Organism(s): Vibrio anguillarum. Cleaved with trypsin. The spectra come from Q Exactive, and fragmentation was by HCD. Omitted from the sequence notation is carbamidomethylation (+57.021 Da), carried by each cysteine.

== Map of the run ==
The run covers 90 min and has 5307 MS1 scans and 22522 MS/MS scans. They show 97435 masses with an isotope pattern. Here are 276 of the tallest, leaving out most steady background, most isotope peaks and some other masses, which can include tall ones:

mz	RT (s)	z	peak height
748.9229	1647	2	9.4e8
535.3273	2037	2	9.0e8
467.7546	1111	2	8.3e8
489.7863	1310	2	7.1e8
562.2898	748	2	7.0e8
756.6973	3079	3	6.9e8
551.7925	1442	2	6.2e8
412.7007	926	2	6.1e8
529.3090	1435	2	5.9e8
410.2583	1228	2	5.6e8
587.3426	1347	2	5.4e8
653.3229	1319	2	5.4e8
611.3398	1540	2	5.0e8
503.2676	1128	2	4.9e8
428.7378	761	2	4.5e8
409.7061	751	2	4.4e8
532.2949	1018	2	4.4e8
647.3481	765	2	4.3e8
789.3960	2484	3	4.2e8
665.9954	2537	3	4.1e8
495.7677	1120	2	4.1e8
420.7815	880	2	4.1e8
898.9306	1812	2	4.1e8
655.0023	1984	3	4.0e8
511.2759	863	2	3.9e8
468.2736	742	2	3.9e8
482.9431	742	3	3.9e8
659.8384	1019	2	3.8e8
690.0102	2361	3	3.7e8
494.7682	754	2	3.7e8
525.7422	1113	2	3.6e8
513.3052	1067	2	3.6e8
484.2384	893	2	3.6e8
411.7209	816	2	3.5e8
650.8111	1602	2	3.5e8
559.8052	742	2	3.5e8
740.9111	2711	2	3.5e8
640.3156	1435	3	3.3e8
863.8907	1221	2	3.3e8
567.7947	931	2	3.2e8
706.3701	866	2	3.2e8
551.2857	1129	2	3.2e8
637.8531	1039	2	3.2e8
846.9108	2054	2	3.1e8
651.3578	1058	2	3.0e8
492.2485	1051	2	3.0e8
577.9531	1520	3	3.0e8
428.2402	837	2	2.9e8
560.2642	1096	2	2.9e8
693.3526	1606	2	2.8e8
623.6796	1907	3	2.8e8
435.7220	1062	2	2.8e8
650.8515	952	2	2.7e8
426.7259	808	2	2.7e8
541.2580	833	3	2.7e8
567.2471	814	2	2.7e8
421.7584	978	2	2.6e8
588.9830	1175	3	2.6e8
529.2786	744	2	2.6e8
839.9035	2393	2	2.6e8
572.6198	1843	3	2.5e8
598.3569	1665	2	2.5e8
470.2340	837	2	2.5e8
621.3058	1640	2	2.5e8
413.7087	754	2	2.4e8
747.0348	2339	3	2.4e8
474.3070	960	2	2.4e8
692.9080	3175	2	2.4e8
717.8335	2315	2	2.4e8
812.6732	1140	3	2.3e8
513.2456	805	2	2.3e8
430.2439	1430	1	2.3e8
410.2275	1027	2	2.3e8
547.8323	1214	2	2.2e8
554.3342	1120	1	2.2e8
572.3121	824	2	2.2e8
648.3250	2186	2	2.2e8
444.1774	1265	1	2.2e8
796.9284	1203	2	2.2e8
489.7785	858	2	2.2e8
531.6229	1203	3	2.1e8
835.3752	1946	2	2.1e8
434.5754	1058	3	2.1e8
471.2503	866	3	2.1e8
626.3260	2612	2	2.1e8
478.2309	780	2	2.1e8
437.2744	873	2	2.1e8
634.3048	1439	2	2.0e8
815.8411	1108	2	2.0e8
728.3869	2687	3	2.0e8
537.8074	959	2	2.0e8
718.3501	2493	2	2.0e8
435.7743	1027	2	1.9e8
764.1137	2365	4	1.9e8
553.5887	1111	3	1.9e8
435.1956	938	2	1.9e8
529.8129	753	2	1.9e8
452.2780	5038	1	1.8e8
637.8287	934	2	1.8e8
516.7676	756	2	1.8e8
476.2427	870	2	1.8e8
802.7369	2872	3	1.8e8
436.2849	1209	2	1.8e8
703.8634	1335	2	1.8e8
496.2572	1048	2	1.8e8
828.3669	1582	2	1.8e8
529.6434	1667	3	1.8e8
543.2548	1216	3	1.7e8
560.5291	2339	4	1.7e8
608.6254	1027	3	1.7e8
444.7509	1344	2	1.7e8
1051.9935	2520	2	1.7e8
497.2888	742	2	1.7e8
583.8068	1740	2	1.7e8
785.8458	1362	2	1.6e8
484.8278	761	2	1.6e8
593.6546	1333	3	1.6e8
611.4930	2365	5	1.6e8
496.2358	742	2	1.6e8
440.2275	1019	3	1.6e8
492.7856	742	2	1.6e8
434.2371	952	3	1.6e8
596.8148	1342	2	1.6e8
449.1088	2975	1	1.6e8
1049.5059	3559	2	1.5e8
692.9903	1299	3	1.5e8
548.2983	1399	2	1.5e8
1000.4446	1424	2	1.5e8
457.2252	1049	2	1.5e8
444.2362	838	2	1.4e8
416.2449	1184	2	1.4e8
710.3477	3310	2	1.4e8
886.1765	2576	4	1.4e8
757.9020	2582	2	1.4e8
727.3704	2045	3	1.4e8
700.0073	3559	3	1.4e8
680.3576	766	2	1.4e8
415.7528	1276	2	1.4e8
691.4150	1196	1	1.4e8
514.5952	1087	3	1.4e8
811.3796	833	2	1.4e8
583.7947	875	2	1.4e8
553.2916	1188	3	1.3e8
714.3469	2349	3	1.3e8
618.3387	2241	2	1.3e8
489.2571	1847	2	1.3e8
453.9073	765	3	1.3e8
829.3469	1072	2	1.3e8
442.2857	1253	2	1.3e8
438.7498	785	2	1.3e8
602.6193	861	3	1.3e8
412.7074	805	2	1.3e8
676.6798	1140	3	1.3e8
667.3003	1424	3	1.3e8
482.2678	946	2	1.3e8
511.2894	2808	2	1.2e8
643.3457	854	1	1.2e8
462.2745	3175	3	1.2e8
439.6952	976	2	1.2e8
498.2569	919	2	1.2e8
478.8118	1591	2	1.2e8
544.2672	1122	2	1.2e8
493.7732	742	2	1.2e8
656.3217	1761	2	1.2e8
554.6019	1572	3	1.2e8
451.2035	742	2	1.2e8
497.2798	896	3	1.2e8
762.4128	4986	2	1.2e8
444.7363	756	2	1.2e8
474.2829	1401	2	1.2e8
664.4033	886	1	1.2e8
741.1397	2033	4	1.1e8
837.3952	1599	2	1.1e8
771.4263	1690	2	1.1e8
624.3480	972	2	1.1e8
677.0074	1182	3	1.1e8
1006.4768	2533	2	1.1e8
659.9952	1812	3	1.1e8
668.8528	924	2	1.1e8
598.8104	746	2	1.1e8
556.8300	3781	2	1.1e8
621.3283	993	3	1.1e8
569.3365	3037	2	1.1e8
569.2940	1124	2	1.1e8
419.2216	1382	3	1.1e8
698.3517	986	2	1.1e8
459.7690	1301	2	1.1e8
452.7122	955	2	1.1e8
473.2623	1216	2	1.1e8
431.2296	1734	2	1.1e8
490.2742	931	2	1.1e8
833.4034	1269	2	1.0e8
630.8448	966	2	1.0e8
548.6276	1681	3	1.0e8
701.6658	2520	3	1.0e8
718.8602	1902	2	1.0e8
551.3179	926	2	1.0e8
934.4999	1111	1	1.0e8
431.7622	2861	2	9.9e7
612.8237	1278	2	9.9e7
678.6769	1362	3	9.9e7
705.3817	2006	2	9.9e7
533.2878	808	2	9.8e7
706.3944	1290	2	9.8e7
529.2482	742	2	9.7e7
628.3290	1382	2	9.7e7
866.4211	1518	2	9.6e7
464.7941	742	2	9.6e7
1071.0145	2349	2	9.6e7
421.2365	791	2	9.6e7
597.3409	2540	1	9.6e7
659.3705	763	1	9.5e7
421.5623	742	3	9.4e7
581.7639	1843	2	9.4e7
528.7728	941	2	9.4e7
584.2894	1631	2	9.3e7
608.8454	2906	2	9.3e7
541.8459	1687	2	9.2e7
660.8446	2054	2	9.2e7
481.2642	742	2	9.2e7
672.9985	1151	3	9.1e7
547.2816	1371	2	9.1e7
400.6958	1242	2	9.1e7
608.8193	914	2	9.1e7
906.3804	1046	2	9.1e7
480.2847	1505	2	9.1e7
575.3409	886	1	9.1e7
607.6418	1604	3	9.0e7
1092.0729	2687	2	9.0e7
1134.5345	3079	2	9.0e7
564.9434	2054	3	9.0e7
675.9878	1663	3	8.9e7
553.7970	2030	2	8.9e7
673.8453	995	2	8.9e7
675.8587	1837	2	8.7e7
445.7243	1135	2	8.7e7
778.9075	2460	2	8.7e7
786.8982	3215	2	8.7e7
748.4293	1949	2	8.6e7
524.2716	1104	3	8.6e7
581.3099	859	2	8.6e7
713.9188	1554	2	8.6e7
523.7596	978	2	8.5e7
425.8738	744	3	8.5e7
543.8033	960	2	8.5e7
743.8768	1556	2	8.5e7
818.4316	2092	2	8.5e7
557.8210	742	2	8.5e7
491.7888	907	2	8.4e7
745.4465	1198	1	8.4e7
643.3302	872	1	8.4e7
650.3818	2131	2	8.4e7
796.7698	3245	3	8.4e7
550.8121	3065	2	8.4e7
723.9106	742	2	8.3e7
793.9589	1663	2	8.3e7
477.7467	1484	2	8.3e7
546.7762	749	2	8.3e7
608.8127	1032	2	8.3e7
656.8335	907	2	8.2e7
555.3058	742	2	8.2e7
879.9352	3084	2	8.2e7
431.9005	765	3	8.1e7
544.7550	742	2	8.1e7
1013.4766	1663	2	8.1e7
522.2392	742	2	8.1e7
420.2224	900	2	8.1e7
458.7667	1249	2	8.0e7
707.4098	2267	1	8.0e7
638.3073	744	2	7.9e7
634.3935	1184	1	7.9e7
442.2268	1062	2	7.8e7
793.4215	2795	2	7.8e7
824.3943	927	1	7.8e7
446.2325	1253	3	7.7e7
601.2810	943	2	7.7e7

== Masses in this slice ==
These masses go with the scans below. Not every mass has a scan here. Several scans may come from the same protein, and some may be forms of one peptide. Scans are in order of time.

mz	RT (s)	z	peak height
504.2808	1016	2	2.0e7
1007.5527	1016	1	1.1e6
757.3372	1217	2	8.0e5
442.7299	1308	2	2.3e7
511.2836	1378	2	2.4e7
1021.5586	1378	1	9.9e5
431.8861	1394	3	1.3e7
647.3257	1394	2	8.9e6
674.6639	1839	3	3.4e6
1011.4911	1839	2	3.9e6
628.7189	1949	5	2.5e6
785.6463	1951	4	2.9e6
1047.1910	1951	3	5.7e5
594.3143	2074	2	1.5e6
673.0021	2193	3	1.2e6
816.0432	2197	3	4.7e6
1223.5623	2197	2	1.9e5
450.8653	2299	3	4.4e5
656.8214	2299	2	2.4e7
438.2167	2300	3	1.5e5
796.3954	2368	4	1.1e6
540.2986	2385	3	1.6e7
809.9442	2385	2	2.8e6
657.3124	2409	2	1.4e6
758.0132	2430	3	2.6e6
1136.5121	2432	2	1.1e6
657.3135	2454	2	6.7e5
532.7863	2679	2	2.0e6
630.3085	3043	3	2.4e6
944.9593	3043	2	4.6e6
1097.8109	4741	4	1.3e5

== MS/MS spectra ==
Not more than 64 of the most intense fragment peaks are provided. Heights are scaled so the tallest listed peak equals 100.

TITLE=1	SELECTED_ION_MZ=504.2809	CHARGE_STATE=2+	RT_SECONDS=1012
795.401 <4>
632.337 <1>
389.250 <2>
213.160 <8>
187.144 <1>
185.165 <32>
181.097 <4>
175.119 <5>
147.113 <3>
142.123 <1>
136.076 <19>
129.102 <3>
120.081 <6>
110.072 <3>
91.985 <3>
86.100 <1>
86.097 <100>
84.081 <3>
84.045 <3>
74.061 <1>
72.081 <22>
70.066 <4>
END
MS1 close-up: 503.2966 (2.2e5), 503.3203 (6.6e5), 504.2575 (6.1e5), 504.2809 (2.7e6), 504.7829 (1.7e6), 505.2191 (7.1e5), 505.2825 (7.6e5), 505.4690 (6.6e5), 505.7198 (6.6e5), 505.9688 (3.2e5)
Sequence: IVYQDLTR
Confidence in the match: strong
Fragment annotation:
86.097: Imm-L/I
185.165: a2
72.081: Imm-V
136.076: Imm-Y
213.160: b2
175.119: y1
795.401: y6
84.045: Imm-Q-NH3
389.250: y3
74.061: Imm-T
632.337: y5

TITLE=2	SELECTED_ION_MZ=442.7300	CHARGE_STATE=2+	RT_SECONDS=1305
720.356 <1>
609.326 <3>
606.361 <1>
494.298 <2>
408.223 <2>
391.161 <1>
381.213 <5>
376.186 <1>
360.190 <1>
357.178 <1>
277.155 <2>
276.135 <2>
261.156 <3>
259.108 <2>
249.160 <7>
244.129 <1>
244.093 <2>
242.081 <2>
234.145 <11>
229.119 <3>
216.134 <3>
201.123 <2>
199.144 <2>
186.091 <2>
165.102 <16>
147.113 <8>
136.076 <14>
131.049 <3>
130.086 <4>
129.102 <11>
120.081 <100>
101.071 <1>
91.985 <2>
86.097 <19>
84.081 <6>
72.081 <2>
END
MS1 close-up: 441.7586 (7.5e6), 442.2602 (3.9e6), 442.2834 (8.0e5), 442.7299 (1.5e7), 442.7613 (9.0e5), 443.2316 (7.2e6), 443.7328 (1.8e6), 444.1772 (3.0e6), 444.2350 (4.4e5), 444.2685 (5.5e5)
Sequence: FQDLFSK
Confidence in the match: very strong
Fragment annotation:
120.081: Imm-F
86.097: Imm-L/I
234.145: y2
129.102: y1-H2O
147.113: y1
84.081: Imm-K-NH3
381.213: y3
130.086: y1-NH3
609.326: y5
216.134: y2-H2O
229.119: DL internal
276.135: b2
259.108: b2-NH3
201.123: DL-CO internal
244.093: QD internal
494.298: y4
101.071: Imm-Q
720.356: y6-NH3
360.190: y6-H2O²⁺
376.186: DLF internal
391.161: b3
357.178: QDL internal

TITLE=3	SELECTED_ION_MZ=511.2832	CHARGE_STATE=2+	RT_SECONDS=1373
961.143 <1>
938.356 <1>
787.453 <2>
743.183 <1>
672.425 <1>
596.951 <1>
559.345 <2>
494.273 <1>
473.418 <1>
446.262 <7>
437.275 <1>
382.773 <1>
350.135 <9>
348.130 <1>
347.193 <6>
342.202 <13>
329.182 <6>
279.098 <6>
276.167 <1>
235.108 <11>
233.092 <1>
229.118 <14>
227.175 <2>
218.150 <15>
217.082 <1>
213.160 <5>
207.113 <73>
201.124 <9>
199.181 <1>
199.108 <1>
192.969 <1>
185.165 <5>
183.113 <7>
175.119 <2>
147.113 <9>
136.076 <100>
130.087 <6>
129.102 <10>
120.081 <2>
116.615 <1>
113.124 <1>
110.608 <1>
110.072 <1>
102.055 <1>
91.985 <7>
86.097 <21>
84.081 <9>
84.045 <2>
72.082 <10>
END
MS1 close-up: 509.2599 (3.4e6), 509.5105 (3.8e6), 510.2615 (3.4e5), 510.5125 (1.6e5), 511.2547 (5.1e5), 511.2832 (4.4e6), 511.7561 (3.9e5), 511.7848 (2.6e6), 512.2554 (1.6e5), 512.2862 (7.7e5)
Sequence: AYDLLVEAK
Confidence in the match: very strong
Fragment annotation:
136.076: Imm-Y
207.113: a2
86.097: Imm-L/I
218.150: y2
229.118: DL internal
342.202: DLL internal
235.108: b2
129.102: y1-H2O
72.082: Imm-V
147.113: y1
84.081: Imm-K-NH3
201.124: y2-NH3
350.135: b3
446.262: y4
347.193: y3
279.098: YD internal
329.182: y3-H2O
130.087: y1-NH3
213.160: LV internal
185.165: LV-CO internal
787.453: y7
227.175: LL internal
84.045: Imm-E-H2O
559.345: y5
199.181: LL-CO internal
672.425: y6
102.055: Imm-E

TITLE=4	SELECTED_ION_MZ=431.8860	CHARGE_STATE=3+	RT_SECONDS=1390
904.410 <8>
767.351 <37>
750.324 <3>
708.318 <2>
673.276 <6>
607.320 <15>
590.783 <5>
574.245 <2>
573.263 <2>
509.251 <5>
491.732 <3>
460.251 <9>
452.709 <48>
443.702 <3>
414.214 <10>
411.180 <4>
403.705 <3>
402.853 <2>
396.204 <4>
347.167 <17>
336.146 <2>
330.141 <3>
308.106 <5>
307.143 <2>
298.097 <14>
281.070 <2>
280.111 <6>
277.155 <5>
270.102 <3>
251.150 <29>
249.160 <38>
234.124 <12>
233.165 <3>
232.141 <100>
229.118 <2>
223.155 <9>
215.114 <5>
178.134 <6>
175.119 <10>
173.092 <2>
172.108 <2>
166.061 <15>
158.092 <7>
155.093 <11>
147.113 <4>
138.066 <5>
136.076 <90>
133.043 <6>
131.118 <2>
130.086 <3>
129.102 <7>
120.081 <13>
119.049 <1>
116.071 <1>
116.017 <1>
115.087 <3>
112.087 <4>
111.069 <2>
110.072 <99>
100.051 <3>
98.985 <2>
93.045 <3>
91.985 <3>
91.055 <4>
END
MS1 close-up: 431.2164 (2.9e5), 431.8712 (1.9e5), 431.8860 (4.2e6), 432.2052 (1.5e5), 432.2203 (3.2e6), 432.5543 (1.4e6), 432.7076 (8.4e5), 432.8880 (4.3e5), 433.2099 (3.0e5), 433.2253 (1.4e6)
Sequence: IYLHCFLDGR
Confidence in the match: very strong
Fragment annotation:
232.141: y2
110.072: Imm-H
136.076: Imm-Y
452.709: y7²⁺
249.160: a2
767.351: y6
251.150: LH internal
347.167: y3
607.320: y5
298.097: HC internal
120.081: Imm-F
175.119: y1
414.214: YLH internal
223.155: LH-CO internal
460.251: y4
904.410: y7
158.092: y1-NH3
280.111: CF-CO internal
133.043: Imm-C(cam)
590.783: y9²⁺
308.106: CF internal
509.251: y8²⁺
215.114: y2-NH3
277.155: b2
411.180: LHC internal
112.087: Imm-R-NH3
750.324: y6-NH3
270.102: HC-CO internal
330.141: y3-NH3
443.702: y7-H2O²⁺
229.118: LD internal
574.245: YLHC internal

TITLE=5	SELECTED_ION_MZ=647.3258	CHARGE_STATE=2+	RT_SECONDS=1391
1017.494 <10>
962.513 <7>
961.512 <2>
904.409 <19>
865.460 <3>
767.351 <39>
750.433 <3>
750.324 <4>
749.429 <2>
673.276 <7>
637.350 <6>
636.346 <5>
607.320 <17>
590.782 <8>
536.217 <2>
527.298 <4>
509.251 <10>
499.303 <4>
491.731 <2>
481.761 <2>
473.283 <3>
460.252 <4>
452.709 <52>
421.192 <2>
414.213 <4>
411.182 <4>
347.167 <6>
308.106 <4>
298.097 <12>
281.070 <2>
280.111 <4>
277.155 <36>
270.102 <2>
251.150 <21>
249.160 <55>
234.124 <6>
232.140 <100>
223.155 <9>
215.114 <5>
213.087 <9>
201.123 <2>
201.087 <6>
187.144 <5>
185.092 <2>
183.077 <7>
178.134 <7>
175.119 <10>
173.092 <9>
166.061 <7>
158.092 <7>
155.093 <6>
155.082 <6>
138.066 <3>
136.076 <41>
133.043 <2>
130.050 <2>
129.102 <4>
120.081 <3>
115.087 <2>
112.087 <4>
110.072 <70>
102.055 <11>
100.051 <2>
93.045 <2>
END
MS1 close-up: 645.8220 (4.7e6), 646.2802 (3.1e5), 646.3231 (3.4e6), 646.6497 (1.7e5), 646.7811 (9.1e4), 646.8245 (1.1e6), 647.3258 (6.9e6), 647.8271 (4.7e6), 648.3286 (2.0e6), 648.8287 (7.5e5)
Same neutral mass as scan 4, at another charge and at about the same time. Shared peaks include scan 4's y3, y4, y5, y6, y7, y7²⁺, y8²⁺ and y9²⁺.
Sequence: IYLHCFLDGR
Confidence in the match: very strong
Fragment annotation:
232.140: y2
110.072: Imm-H
249.160: a2
452.709: y7²⁺
136.076: Imm-Y
767.351: y6
277.155: b2
251.150: LH internal
904.409: y7
607.320: y5
298.097: HC internal
175.119: y1
509.251: y8²⁺
1017.494: y8
223.155: LH-CO internal
590.782: y9²⁺
158.092: y1-NH3
347.167: y3
215.114: y2-NH3
499.303: a4
411.182: LHC internal
414.213: YLH internal
460.252: y4
750.324: y6-NH3
308.106: CF internal
280.111: CF-CO internal
112.087: Imm-R-NH3
527.298: b4
120.081: Imm-F
270.102: HC-CO internal
133.043: Imm-C(cam)
536.217: CFLD internal
421.192: CFL internal
Probable co-eluting peptide: EAEPDIYNAIR, 2+, precursor 645.82. Ions: b2 201.087, y4 473.283, y5 636.346, y6 749.429, y8 961.512

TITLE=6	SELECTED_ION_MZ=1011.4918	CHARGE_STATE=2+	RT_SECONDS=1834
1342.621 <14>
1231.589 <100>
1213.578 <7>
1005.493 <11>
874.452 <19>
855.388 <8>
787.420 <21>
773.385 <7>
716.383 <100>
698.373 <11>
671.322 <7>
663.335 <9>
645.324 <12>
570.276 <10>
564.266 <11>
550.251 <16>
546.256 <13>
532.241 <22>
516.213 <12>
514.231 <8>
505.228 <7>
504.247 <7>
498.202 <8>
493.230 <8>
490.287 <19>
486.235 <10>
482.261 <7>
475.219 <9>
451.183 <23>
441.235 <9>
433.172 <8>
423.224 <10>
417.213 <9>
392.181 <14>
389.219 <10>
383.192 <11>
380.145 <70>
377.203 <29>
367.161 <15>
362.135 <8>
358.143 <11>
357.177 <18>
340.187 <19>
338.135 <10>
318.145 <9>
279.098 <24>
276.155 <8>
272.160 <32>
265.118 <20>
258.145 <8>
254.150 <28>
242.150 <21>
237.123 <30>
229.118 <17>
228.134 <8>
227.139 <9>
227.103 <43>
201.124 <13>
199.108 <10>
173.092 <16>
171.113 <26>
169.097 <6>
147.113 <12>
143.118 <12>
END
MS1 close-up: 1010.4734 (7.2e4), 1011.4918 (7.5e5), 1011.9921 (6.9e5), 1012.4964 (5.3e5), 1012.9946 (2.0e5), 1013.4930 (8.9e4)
Sequence: VATYDLQPEMSAPELTEK
Confidence in the match: very strong
Fragment annotation:
1231.589: y11
716.383: y6
380.145: TYD internal
227.103: PE internal
272.160: b3
237.123: TY-CO internal
377.203: y3
254.150: b3-H2O
171.113: b2
279.098: YD internal
451.183: ATYD internal
532.241: b5-H2O
787.420: y7
242.150: LQ internal
265.118: TY internal
490.287: y4
340.187: PEL internal
874.452: y8
357.177: DLQ internal
229.118: DL internal
550.251: b5
173.092: AT internal
392.181: YDL internal
1342.621: y12-NH3
201.124: DL-CO internal
516.213: PEMSA internal
143.118: a2
147.113: y1
645.324: b6-H2O
358.143: PEM internal
1005.493: y9
698.373: y6-H2O
570.276: PELTE internal
199.108: PE-CO internal
417.213: b4-H2O
663.335: b6
441.235: PELT internal
493.230: TYDL internal
362.135: TYD-H2O internal
276.155: y2
258.145: y2-H2O
773.385: b7-H2O
1213.578: y11-H2O
671.322: y12-H2O²⁺
169.097: AP internal

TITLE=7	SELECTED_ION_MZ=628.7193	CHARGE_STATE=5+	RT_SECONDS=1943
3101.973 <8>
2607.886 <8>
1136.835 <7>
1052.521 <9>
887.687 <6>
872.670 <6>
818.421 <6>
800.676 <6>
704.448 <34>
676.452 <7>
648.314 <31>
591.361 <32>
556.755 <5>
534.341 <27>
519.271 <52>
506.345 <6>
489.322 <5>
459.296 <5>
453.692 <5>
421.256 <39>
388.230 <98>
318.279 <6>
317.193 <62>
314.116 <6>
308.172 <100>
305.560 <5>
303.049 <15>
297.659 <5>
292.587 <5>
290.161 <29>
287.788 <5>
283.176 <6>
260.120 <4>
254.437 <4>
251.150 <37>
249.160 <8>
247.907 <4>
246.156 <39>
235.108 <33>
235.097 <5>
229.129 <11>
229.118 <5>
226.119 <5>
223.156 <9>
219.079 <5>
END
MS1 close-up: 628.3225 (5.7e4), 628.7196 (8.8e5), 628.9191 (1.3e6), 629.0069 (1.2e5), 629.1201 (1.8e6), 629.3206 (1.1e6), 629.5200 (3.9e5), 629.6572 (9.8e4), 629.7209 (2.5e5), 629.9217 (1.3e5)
Sequence: AVHLLGLMSPGGVHSHEDHIYAAVEMAAAR
Confidence in the match: strong
Fragment annotation:
308.172: b3
388.230: y4
317.193: y3
519.271: y5
421.256: b4
246.156: y2
251.150: HL internal
704.448: b7
235.108: YA internal
591.361: b6
648.314: y6
290.161: b3-H2O
534.341: b5
229.129: y2-NH3
223.156: HL-CO internal
1052.521: y10
676.452: a7
818.421: y8
506.345: a5
219.079: MS internal
229.118: VE internal

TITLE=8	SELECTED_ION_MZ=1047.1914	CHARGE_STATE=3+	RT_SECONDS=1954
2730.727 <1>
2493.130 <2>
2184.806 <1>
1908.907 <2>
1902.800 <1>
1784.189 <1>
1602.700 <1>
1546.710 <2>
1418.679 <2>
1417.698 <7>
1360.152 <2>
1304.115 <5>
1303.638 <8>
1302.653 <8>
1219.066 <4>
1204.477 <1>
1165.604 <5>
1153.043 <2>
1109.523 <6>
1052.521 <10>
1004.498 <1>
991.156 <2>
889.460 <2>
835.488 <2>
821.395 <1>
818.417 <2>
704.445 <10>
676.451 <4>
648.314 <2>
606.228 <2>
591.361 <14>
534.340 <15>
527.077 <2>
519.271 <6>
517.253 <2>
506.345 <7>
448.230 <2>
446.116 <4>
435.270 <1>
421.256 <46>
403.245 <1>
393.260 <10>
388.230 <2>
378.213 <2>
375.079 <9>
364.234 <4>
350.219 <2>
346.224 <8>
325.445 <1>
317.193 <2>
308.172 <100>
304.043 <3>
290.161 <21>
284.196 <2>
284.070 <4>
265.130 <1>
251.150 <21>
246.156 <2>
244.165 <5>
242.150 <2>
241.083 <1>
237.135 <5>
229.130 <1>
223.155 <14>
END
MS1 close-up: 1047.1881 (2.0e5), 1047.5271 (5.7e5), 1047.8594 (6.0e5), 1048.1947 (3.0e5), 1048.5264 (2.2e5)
The same neutral mass as scan 7, in a different charge state and at about the same time. Shared peaks include scan 7's b7, y2, y3, y4, y5, y6, y8 and y10.
Sequence: AVHLLGLMSPGGVHSHEDHIYAAVEMAAAR
Confidence in the match: very strong
Fragment annotation:
308.172: b3
421.256: b4
251.150: HL internal
290.161: b3-H2O
534.340: b5
591.361: b6
223.155: HL-CO internal
393.260: a4
704.445: b7
1052.521: y10
1302.653: y12
1417.698: y13
506.345: a5
519.271: y5
1109.523: y21²⁺
237.135: VH internal
1165.604: y11
676.451: a7
364.234: HLL internal
835.488: b8
388.230: y4
1360.152: y26²⁺
648.314: y6
889.460: y9
246.156: y2
1153.043: y22²⁺
242.150: AAV internal
448.230: PGGVH internal
350.219: VHL internal
284.196: LLG internal
317.193: y3
818.417: y8
229.130: y2-NH3
403.245: b4-H2O

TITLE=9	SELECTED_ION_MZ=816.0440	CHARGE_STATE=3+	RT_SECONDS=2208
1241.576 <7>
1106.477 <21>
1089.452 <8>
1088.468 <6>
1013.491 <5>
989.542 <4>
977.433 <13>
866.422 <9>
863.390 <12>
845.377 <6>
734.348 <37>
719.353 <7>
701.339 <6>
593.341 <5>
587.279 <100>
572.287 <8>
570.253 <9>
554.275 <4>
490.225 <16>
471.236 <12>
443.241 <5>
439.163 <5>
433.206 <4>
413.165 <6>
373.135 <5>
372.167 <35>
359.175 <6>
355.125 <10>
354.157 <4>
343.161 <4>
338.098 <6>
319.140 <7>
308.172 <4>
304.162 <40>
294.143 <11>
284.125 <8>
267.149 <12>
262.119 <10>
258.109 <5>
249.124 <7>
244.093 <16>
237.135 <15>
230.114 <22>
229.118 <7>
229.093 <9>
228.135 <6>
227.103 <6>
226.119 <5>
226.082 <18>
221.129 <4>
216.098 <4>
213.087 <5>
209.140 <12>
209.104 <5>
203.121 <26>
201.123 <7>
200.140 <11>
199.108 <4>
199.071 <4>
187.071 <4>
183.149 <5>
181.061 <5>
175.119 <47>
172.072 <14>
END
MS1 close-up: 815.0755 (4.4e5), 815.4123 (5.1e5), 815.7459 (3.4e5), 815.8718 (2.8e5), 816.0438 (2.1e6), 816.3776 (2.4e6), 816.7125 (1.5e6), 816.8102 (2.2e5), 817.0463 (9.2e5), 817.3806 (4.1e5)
Sequence: YAHVTFFFNGGVENEFPGEER
Confidence in the match: very strong
Fragment annotation:
587.279: y5
175.119: y1
304.162: y2
734.348: y6
372.167: b3
1106.477: y9
226.082: EN-H2O internal
490.225: y4
244.093: EN internal
237.135: HV internal
172.072: NG internal
977.433: y8
209.140: HV-CO internal
863.390: y7
471.236: b4
294.143: y5²⁺
262.119: FN internal
355.125: ENE-H2O internal
866.422: b7
229.093: NGG internal
570.253: y5-NH3
1089.452: y9-NH3
572.287: b5
284.125: PGE internal
719.353: b6
249.124: TF internal
201.123: VT internal
229.118: VE internal
1241.576: b11
319.140: FNG internal
1088.468: y9-H2O
701.339: b6-H2O
413.165: PGEE internal
845.377: y7-H2O
443.241: a4
209.104: AH internal
1013.491: b8
373.135: ENE internal
308.172: AHV internal
221.129: TF-CO internal
216.098: EN-CO internal
187.071: GE internal
433.206: y3
554.275: b5-H2O
354.157: b3-H2O
343.161: VEN internal

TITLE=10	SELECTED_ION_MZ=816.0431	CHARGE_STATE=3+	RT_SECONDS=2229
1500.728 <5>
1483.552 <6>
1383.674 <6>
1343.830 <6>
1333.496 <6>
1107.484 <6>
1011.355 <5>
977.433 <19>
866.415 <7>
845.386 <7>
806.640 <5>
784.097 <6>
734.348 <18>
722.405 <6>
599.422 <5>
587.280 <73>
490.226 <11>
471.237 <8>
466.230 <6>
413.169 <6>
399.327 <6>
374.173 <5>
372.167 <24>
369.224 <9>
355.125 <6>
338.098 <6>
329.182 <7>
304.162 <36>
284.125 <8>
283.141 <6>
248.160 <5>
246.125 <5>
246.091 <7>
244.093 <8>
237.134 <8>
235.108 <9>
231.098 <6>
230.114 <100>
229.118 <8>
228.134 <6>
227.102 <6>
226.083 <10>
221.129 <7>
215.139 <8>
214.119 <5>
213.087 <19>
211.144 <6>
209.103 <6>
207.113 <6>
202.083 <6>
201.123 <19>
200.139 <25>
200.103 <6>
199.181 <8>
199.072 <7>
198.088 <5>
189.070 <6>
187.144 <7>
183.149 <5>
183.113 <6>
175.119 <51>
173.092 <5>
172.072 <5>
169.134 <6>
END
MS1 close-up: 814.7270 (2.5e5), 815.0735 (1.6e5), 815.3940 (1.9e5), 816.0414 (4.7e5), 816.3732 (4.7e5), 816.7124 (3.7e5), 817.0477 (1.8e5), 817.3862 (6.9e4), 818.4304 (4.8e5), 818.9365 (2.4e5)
The same precursor as scan 9 and at about the same time. Recurring here: that scan's b4, b7, y1, y2, y4, y5, y6 and y8.
Sequence: YAHVTFFFNGGVENEFPGEER
Confidence in the match: very strong
Fragment annotation:
587.280: y5
175.119: y1
304.162: y2
372.167: b3
977.433: y8
734.348: y6
490.226: y4
235.108: b2
471.237: b4
284.125: PGE internal
845.386: y7-H2O
866.415: b7
207.113: a2
413.169: PGEE internal
374.173: EFP internal
214.119: GGV internal

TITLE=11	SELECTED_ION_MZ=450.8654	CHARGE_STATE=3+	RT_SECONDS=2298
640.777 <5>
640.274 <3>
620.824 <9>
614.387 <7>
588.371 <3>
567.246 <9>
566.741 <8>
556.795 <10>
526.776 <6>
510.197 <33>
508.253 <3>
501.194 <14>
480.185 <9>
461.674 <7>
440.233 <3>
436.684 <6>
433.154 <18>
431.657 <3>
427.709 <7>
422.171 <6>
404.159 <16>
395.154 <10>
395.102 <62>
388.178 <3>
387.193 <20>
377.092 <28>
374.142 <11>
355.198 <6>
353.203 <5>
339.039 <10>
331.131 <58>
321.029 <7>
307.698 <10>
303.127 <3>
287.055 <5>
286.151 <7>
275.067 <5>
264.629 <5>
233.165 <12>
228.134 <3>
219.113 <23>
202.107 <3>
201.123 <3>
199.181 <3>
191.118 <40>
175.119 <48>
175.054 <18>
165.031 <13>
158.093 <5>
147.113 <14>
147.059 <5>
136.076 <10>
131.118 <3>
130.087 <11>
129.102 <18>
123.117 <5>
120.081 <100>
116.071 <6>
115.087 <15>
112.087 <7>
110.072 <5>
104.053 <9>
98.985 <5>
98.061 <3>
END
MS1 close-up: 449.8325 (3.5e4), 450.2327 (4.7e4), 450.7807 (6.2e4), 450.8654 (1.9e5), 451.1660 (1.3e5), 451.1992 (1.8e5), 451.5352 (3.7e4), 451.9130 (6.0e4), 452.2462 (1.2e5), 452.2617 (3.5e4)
Sequence: AFIPDFNGFER, carrying a calcium ion in place of two protons (+37.947 Da) at an undetermined site
Confidence in the match: strong
Fragment annotation:
120.081: Imm-F
175.119: y1
191.118: a2
510.197: y8²⁺
219.113: b2
501.194: y8-H2O²⁺
567.246: y9²⁺ iso1
566.741: y9²⁺
286.151: y2-H2O
461.674: y7²⁺
112.087: Imm-R-NH3
158.093: y1-NH3
640.274: y10²⁺
508.253: y4

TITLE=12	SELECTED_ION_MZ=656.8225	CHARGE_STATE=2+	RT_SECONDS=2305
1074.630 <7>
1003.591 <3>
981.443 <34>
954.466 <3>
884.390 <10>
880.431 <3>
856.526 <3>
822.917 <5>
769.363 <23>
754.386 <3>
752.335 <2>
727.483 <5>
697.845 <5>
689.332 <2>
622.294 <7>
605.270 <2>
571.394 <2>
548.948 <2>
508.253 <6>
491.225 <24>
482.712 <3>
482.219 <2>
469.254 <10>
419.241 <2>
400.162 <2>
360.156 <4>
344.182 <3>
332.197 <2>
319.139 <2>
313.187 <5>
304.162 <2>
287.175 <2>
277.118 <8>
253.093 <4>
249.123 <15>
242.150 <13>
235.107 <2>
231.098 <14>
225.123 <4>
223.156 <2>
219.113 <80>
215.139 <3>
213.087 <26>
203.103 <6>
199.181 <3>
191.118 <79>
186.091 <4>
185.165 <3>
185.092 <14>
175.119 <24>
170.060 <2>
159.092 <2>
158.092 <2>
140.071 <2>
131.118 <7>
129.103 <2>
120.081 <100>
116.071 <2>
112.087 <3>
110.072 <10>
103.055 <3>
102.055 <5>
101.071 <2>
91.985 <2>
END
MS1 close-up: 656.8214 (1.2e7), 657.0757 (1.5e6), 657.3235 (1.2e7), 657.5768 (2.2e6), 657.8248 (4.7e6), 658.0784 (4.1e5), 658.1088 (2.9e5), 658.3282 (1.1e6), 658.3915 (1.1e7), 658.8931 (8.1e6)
Relative to scan 11, this peptide measures about 37.94 Da lighter. Shared peaks include scan 11's b2, y1 and y4. Shifted by that mass, divided by the ion's charge: that scan's y8²⁺ to 491.225.
Sequence: AFIPDFNGFER
Confidence in the match: very strong
Fragment annotation:
120.081: Imm-F
219.113: b2
191.118: a2
981.443: y8
213.087: PD internal
491.225: y8²⁺
175.119: y1
769.363: y6
249.123: FE-CO internal
185.092: PD-CO internal
884.390: y7
277.118: FE internal
622.294: y5
508.253: y4
102.055: Imm-E
360.156: PDF internal
482.712: y8-NH3²⁺
112.087: Imm-R-NH3
332.197: b3
482.219: y8-H2O²⁺
158.092: y1-NH3
304.162: y2
605.270: y5-NH3
319.139: FNG internal
752.335: y6-NH3

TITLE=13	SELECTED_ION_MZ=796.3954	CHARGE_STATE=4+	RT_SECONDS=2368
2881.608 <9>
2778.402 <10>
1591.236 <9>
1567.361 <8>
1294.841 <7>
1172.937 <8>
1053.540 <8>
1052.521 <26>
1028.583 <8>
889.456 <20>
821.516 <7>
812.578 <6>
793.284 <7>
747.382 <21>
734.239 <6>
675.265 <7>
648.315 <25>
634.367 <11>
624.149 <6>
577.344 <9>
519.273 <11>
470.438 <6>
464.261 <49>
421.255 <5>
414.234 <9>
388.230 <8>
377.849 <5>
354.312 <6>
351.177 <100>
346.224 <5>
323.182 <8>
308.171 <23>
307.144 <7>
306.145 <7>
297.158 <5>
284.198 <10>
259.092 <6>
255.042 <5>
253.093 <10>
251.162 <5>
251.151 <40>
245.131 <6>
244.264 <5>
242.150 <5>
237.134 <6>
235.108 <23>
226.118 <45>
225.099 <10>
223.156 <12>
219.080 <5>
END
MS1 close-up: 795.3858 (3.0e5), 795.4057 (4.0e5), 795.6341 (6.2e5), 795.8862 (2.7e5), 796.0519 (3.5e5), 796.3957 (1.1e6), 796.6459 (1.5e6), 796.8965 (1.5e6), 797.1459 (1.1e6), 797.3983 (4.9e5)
Sequence: (carb)-AVHLLGLMSPGGVHSHEDHIYAAVEMAAAR
Confidence in the match: weak
Fragment annotation:
351.177: b3
464.261: b4
251.151: HL internal
1052.521: y10
648.315: y6
235.108: YA internal
747.382: y7
889.456: y9
223.156: HL-CO internal
519.273: y5
634.367: b6
284.198: LLG internal
225.099: HS internal
253.093: DH internal
577.344: b5
388.230: y4
323.182: a3
306.145: YAA internal
237.134: VH internal
245.131: LM internal
219.080: MS internal
421.255: HLLG internal
242.150: AAV internal

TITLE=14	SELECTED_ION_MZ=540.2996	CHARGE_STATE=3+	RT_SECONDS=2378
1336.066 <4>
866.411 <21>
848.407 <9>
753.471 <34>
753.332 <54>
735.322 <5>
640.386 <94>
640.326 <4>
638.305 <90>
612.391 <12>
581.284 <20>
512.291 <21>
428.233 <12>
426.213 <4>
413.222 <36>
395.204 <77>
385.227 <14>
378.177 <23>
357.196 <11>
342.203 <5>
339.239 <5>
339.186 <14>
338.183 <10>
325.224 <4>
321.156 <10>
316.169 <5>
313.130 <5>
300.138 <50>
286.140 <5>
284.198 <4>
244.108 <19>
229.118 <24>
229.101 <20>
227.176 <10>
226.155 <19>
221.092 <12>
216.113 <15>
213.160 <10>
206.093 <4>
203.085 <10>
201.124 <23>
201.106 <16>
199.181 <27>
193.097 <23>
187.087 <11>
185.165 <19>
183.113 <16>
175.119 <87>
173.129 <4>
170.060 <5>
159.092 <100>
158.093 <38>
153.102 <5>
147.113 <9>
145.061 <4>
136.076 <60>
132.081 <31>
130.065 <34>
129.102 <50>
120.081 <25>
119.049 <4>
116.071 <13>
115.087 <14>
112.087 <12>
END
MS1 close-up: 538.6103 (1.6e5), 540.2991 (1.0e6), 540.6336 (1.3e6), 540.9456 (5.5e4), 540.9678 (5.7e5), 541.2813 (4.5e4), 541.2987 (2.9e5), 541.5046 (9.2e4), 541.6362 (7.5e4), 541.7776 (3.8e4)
Sequence: KPMALVILDGWGYR
Confidence in the match: very strong
Fragment annotation:
159.092: Imm-W
640.386: b6
638.305: y5
175.119: y1
395.204: y3
136.076: Imm-Y
753.332: y6
300.138: PMA internal
158.093: y1-NH3
413.222: PMAL internal
753.471: b7
199.181: IL-CO internal
229.118: LD internal
193.097: GY-CO internal
378.177: y3-NH3
201.124: LD-CO internal
512.291: PMALV internal
866.411: y7
581.284: y4
229.101: PM internal
244.108: GW internal
226.155: b2
185.165: LV-CO internal
201.106: PM-CO internal
216.113: GW-CO internal
339.186: b3-H2O
428.233: b4
221.092: GY internal
612.391: a6
112.087: Imm-R-NH3
357.196: b3
227.176: IL internal
338.183: y2
213.160: LV internal
203.085: MA internal
321.156: y2-NH3
848.407: y7-H2O
316.169: MAL internal
342.203: ILD internal
735.322: y6-H2O
286.140: LDG internal
284.198: ALV internal

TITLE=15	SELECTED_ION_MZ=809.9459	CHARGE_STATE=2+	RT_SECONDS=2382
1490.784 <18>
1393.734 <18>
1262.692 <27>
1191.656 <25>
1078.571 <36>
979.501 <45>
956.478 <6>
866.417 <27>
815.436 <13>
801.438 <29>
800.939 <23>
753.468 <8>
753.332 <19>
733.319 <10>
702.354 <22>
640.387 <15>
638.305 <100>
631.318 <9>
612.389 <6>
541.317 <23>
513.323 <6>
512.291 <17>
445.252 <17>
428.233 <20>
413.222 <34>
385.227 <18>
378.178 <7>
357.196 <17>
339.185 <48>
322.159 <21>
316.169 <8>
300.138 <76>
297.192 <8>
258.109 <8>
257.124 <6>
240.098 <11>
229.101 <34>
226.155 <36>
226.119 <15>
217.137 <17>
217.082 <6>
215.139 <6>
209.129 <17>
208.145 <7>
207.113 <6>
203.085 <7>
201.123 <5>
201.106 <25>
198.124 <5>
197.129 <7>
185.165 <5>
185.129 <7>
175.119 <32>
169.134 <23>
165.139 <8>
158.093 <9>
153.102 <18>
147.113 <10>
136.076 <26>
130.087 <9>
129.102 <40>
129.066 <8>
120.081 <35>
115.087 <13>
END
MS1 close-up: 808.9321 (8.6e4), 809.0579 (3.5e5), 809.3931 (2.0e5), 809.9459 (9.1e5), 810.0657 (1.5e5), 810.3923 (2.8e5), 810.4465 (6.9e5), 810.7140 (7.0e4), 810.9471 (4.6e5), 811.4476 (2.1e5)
The same neutral mass as scan 14, in a different charge state and at about the same time. Shared peaks include that scan's b3, b4, b6, b7, y1, y5, y6 and y7.
Sequence: KPMALVILDGWGYR
Confidence in the match: very strong
Fragment annotation:
638.305: y5
300.138: PMA internal
339.185: b3-H2O
979.501: y8
1078.571: y9
226.155: b2
229.101: PM internal
413.222: PMAL internal
175.119: y1
801.438: parent-NH3²⁺
866.417: y7
1262.692: y11
136.076: Imm-Y
201.106: PM-CO internal
1191.656: y10
800.939: parent-H2O²⁺
541.317: b5
428.233: b4
753.332: y6
1393.734: y12
1490.784: y13
357.196: b3
512.291: PMALV internal
209.129: b2-NH3
640.387: b6
158.093: y1-NH3
753.468: b7
316.169: MAL internal
203.085: MA internal
378.178: y3-NH3
185.129: AL internal
208.145: b2-H2O
513.323: a5
612.389: a6

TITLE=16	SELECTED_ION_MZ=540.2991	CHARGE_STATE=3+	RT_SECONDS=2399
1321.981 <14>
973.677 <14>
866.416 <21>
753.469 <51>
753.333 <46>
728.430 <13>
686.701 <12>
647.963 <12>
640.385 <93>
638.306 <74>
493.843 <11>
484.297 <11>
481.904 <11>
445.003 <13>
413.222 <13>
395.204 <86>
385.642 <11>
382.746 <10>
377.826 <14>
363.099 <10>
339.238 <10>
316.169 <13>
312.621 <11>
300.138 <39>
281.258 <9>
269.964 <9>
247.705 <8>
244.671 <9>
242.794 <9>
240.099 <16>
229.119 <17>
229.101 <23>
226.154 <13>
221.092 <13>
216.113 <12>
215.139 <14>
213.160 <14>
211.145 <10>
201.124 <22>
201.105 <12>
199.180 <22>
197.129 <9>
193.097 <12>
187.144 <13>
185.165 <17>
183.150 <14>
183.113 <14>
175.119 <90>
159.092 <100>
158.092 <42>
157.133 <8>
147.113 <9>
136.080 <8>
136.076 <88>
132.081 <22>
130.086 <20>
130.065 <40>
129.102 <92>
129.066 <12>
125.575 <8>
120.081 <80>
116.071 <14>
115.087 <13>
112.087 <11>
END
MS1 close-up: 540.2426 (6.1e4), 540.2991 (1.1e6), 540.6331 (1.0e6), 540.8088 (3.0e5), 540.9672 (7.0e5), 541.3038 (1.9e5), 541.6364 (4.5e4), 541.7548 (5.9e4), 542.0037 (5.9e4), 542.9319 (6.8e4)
The same precursor as scan 14 and at about the same time. The peaks in common include that scan's b2, b6, b7, y1, y3, y5, y6 and y7.
Sequence: KPMALVILDGWGYR
Confidence in the match: very strong
Fragment annotation:
159.092: Imm-W
640.385: b6
175.119: y1
136.076: Imm-Y
395.204: y3
638.306: y5
753.469: b7
753.333: y6
158.092: y1-NH3
300.138: PMA internal
229.101: PM internal
201.124: LD-CO internal
866.416: y7
229.119: LD internal
185.165: LV-CO internal
213.160: LV internal
413.222: PMAL internal
316.169: MAL internal
226.154: b2
221.092: GY internal
201.105: PM-CO internal
193.097: GY-CO internal
112.087: Imm-R-NH3

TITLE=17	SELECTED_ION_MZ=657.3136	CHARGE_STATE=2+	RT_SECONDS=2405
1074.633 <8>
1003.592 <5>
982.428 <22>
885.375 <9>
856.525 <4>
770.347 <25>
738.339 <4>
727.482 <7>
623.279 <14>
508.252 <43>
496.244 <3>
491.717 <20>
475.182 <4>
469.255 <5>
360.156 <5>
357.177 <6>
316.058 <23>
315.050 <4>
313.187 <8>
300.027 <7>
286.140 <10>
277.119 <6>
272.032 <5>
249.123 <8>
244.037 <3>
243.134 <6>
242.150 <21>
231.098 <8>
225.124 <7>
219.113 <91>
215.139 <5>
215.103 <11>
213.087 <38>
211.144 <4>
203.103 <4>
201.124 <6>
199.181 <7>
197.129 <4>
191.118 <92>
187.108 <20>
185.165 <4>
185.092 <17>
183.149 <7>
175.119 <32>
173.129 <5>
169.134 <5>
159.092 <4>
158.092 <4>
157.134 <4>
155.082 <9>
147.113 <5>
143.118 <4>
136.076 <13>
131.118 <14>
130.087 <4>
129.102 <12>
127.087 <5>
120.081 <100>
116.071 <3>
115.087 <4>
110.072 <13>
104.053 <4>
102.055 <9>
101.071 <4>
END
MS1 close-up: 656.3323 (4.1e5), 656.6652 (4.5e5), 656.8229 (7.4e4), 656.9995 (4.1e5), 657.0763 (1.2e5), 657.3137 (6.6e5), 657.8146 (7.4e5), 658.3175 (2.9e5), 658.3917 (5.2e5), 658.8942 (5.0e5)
Against scan 12, the neutral mass is about 0.98 Da heavier. Shared peaks include scan 12's b2, y1 and y4. Shifted by that mass, divided by the ion's charge: scan 12's y5 to 623.279, y6 to 770.347, y7 to 885.375, y8 to 982.428, y8²⁺ to 491.717.
Sequence: AFIPDFN(deam)GFER
Confidence in the match: very strong
Fragment annotation:
120.081: Imm-F
191.118: a2
219.113: b2
508.252: y4
213.087: PD internal
175.119: y1
770.347: y6
982.428: y8
491.717: y8²⁺
185.092: PD-CO internal
623.279: y5
102.055: Imm-E
885.375: y7
249.123: FE-CO internal
183.149: IP-CO internal
277.119: FE internal
360.156: PDF internal
158.092: y1-NH3
211.144: IP internal
475.182: PDFN(deam) internal

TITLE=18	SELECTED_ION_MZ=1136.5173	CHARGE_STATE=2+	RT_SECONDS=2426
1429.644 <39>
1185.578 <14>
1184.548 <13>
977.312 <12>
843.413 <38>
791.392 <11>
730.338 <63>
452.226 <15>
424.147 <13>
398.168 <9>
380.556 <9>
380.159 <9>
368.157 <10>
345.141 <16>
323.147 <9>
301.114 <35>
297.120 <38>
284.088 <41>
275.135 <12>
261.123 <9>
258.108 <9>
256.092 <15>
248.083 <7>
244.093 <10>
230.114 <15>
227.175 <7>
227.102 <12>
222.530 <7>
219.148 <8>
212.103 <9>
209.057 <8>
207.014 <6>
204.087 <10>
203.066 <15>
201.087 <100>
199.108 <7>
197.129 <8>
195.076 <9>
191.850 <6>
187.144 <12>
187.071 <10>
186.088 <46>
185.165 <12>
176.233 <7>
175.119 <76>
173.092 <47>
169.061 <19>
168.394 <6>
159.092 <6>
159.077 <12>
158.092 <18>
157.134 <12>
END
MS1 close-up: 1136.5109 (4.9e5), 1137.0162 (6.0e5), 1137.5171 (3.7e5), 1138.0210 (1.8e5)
Sequence: AEGQDSAAIEDGDAVIFMNYR
Confidence in the match: strong
Fragment annotation:
201.087: b2
175.119: y1
730.338: y5
173.092: a2
186.088: GQ internal
1429.644: y12
843.413: y6
301.114: GQD internal
169.061: EG-H2O internal
158.092: y1-NH3
345.141: DSAA internal
452.226: y3
203.066: DS internal
230.114: a3
1185.578: y10
159.077: SA internal
368.157: b4-H2O
187.071: EG internal
244.093: QD internal
258.108: b3

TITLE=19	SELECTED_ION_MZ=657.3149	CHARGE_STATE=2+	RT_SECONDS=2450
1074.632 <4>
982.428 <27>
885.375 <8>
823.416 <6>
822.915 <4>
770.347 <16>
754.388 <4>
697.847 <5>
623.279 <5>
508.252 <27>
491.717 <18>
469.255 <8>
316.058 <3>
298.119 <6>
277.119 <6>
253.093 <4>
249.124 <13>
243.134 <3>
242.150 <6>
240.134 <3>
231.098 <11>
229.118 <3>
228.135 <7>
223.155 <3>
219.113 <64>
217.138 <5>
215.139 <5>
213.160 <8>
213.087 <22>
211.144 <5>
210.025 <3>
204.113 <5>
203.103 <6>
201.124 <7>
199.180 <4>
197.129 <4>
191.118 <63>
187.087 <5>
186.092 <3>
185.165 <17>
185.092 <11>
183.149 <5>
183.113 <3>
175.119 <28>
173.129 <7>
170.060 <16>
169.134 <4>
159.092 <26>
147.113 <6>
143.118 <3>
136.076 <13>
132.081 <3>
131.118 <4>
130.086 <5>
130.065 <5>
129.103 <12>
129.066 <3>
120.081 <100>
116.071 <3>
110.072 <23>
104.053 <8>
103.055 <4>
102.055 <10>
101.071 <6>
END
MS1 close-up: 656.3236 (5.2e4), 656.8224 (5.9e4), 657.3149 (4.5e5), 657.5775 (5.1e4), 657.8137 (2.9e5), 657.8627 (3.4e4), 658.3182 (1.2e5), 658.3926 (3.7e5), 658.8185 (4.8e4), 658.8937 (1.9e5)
The same precursor as scan 17. The peaks in common include scan 17's b2, y1, y4, y5, y6, y7, y8 and y8²⁺.
Sequence: AFIPDFN(deam)GFER
Confidence in the match: very strong
Fragment annotation:
120.081: Imm-F
219.113: b2
191.118: a2
175.119: y1
982.428: y8
508.252: y4
213.087: PD internal
491.717: y8²⁺
770.347: y6
249.124: FE-CO internal
185.092: PD-CO internal
102.055: Imm-E
885.375: y7
277.119: FE internal
211.144: IP internal
183.149: IP-CO internal
623.279: y5

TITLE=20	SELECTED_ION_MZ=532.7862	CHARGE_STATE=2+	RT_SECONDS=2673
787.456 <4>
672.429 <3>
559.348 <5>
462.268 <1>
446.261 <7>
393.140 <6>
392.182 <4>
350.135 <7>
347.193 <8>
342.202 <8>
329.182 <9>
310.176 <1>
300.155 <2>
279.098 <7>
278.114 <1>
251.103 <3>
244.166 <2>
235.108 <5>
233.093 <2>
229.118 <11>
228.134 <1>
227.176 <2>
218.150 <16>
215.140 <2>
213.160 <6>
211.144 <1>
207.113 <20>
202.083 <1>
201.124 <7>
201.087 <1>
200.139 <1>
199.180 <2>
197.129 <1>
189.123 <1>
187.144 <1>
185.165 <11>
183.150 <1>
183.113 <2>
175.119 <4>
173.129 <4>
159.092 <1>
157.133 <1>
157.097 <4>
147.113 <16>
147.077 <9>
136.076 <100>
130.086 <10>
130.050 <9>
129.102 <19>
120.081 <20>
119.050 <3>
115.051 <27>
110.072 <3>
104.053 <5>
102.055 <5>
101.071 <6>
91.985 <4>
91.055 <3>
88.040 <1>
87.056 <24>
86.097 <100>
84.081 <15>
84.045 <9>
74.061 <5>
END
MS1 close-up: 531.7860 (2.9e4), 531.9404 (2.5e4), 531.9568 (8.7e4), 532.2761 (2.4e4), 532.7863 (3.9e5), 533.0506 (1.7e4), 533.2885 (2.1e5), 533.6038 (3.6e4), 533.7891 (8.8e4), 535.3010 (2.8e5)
Relative to scan 3, this peptide measures about 43.01 Da heavier. The peaks in common include that scan's y1, y2, y3, y4, y5, y6 and y7. Shifted by that mass: scan 3's b2 to 278.114, b3 to 393.140.
Sequence: (carb)-AYDLLVEAK
Confidence in the match: strong
Fragment annotation:
86.097: Imm-L/I
136.076: Imm-Y
115.051: b1
87.056: a1
129.102: y1-H2O
218.150: y2
147.113: y1
84.081: Imm-K-NH3
229.118: DL internal
185.165: LV-CO internal
130.086: y1-NH3
84.045: Imm-E-H2O
329.182: y3-H2O
342.202: DLL internal
347.193: y3
279.098: YD internal
201.124: y2-NH3
446.261: y4
213.160: LV internal
393.140: b3
102.055: Imm-E
559.348: y5
787.456: y7
392.182: YDL internal
251.103: YD-CO internal
672.429: y6
199.180: LL-CO internal
227.176: LL internal
300.155: VEA internal
88.040: Imm-D
278.114: b2
200.139: y2-H2O
201.087: EA internal

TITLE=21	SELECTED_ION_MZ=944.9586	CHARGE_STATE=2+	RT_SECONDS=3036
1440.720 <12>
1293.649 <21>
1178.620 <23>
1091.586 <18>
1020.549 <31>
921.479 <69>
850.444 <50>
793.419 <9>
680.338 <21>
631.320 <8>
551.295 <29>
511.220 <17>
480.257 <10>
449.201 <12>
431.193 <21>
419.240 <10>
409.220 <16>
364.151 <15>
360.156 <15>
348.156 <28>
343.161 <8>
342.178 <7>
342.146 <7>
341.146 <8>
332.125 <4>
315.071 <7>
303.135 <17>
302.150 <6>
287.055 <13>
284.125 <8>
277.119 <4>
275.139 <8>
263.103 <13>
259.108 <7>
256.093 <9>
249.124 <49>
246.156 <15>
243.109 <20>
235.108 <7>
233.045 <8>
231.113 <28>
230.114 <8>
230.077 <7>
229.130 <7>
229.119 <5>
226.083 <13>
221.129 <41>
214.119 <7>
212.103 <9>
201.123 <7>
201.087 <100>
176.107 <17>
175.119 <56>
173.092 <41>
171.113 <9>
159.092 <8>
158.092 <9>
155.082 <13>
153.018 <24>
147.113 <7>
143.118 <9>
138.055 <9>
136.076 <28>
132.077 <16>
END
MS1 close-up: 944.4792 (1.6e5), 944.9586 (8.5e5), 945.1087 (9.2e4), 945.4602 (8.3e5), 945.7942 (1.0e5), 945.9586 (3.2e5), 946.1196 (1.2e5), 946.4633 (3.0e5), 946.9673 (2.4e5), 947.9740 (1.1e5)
Sequence: AEFTFDSAVAGLEAAYAR
Confidence in the match: very strong
Fragment annotation:
201.087: b2
921.479: y9
175.119: y1
850.444: y8
249.124: FT internal
173.092: a2
221.129: FT-CO internal
1020.549: y10
551.295: y5
348.156: b3
136.076: Imm-Y
231.113: FT-H2O internal
1178.620: y12
680.338: y6
1293.649: y13
431.193: b4-H2O
1091.586: y11
511.220: FTFD internal
409.220: y3
364.151: TFD internal
246.156: y2
263.103: FD internal
1440.720: y14
449.201: b4
480.257: y4
171.113: AV internal
158.092: y1-NH3
793.419: y7
143.118: AV-CO internal
229.130: y2-NH3
259.108: EF-H2O internal
235.108: AY internal
277.119: EF internal

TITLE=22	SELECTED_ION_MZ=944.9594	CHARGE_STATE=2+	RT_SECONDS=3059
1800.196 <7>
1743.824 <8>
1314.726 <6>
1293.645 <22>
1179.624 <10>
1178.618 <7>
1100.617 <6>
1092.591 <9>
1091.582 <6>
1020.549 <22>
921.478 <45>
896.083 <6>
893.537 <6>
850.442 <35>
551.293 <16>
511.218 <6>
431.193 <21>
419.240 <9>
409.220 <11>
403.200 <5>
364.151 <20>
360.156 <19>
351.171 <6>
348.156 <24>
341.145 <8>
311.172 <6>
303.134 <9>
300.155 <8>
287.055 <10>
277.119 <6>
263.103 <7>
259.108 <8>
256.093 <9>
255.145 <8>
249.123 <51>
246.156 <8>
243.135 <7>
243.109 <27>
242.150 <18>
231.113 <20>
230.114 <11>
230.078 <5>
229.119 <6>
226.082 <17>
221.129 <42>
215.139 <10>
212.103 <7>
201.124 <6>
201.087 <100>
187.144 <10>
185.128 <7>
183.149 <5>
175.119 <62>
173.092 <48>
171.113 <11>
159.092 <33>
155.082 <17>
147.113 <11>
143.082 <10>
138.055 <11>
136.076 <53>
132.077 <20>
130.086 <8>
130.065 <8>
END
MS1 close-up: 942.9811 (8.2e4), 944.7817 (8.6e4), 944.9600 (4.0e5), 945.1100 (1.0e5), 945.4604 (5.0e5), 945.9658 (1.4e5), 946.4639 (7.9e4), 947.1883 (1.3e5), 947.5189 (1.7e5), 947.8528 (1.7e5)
The same precursor as scan 21 and at about the same time. The peaks in common include scan 21's y3, y5, y8, y9, y10, y11, y12 and y13.
Sequence: AEFTFDSAVAGLEAAYAR
Confidence in the match: very strong
Fragment annotation:
201.087: b2
175.119: y1
136.076: Imm-Y
249.123: FT internal
173.092: a2
921.478: y9
221.129: FT-CO internal
850.442: y8
348.156: b3
1020.549: y10
1293.645: y13
431.193: b4-H2O
231.113: FT-H2O internal
364.151: TFD internal
242.150: AVA internal
551.293: y5
409.220: y3
171.113: AV internal
215.139: LE-CO internal
1179.624: y12 iso1
143.082: AA internal
300.155: GLE internal
259.108: EF-H2O internal
246.156: y2
243.135: LE internal
263.103: FD internal
1178.618: y12
277.119: EF internal
1091.582: y11
511.218: FTFD internal

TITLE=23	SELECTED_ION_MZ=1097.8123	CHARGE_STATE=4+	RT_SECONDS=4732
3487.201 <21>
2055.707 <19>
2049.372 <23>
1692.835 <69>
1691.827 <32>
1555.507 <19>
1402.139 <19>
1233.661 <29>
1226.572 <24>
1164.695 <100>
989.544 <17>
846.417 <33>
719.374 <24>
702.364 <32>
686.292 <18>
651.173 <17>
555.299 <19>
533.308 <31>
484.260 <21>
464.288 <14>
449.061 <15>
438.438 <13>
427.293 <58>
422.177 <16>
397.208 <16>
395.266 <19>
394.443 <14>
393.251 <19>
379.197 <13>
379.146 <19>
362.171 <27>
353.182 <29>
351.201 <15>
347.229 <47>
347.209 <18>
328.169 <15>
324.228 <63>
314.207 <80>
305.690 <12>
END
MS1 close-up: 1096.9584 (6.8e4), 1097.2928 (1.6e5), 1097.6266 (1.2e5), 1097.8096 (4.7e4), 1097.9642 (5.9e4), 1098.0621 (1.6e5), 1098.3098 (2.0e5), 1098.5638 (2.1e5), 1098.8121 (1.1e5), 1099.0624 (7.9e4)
Sequence: AKFPAIDFVMLTQYAADIPLLCAFPPASLENTYGEWLSK
Confidence in the match: weak
Fragment annotation:
324.228: IPL internal
347.229: y3
846.417: y15²⁺
1691.827: y15
702.364: PLLCAF internal
533.308: y4
353.182: PPAS internal
1233.661: b11
362.171: DFV internal
719.374: y6
1226.572: y10
484.260: PLLC internal
555.299: PLLCA internal
379.146: CAF internal
347.209: b3
989.544: b9
397.208: PAID internal
305.690: b6-H2O²⁺

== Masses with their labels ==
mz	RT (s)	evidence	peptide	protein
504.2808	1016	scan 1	IVYQDLTR	gpmI
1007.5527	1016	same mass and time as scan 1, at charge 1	IVYQDLTR	gpmI
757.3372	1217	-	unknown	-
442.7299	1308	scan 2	FQDLFSK	gpmI
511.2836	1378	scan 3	AYDLLVEAK	gpmI
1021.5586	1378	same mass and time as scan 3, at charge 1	AYDLLVEAK	gpmI
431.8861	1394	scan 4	IYLHCFLDGR	gpmI
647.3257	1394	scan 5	IYLHCFLDGR	gpmI
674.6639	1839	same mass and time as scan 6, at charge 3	VATYDLQPEMSAPELTEK	gpmI
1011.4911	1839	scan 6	VATYDLQPEMSAPELTEK	gpmI
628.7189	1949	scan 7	AVHLLGLMSPGGVHSHEDHIYAAVEMAAAR	gpmI
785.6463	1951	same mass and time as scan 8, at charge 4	AVHLLGLMSPGGVHSHEDHIYAAVEMAAAR	gpmI
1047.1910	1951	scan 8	AVHLLGLMSPGGVHSHEDHIYAAVEMAAAR	gpmI
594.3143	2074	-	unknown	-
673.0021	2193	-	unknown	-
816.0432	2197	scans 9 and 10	YAHVTFFFNGGVENEFPGEER	gpmI
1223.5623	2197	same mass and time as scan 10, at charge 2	YAHVTFFFNGGVENEFPGEER	gpmI
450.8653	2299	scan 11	AFIPDFNGFER, carrying a calcium ion in place of two protons (+37.947 Da) at an undetermined site	gpmI
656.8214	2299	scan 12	AFIPDFNGFER	gpmI
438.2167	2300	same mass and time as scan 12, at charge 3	AFIPDFNGFER	gpmI
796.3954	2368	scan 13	(carb)-AVHLLGLMSPGGVHSHEDHIYAAVEMAAAR (only a guess)	gpmI, if the peptide is right
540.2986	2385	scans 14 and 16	KPMALVILDGWGYR	gpmI
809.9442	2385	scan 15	KPMALVILDGWGYR	gpmI
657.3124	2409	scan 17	AFIPDFN(deam)GFER	gpmI
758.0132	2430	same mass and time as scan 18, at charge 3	AEGQDSAAIEDGDAVIFMNYR	gpmI
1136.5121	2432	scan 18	AEGQDSAAIEDGDAVIFMNYR	gpmI
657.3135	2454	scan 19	AFIPDFN(deam)GFER	gpmI
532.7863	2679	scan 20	(carb)-AYDLLVEAK	gpmI
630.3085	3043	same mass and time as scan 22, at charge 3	AEFTFDSAVAGLEAAYAR	gpmI
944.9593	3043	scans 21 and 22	AEFTFDSAVAGLEAAYAR	gpmI
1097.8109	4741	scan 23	AKFPAIDFVMLTQYAADIPLLCAFPPASLENTYGEWLSK (uncertain)	gpmI, if the peptide is right

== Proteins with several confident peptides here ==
- Scans 1, 2, 3, 4, 5, 6, 7, 8, 9, 10, 11, 12, 14, 15, 16, 17, 18, 19, 20, 21 and 22: 11 peptides of 2,3-bisphosphoglycerate-independent phosphoglycerate mutase (gpmI, A0A289G939). These scans cover residues 5-18, 75-82, 111-140, 145-154, 168-174, 202-228, 242-262, 272-282, 335-355 and 363-380 of its 510 residues. Scans 13 and 23 may belong here too.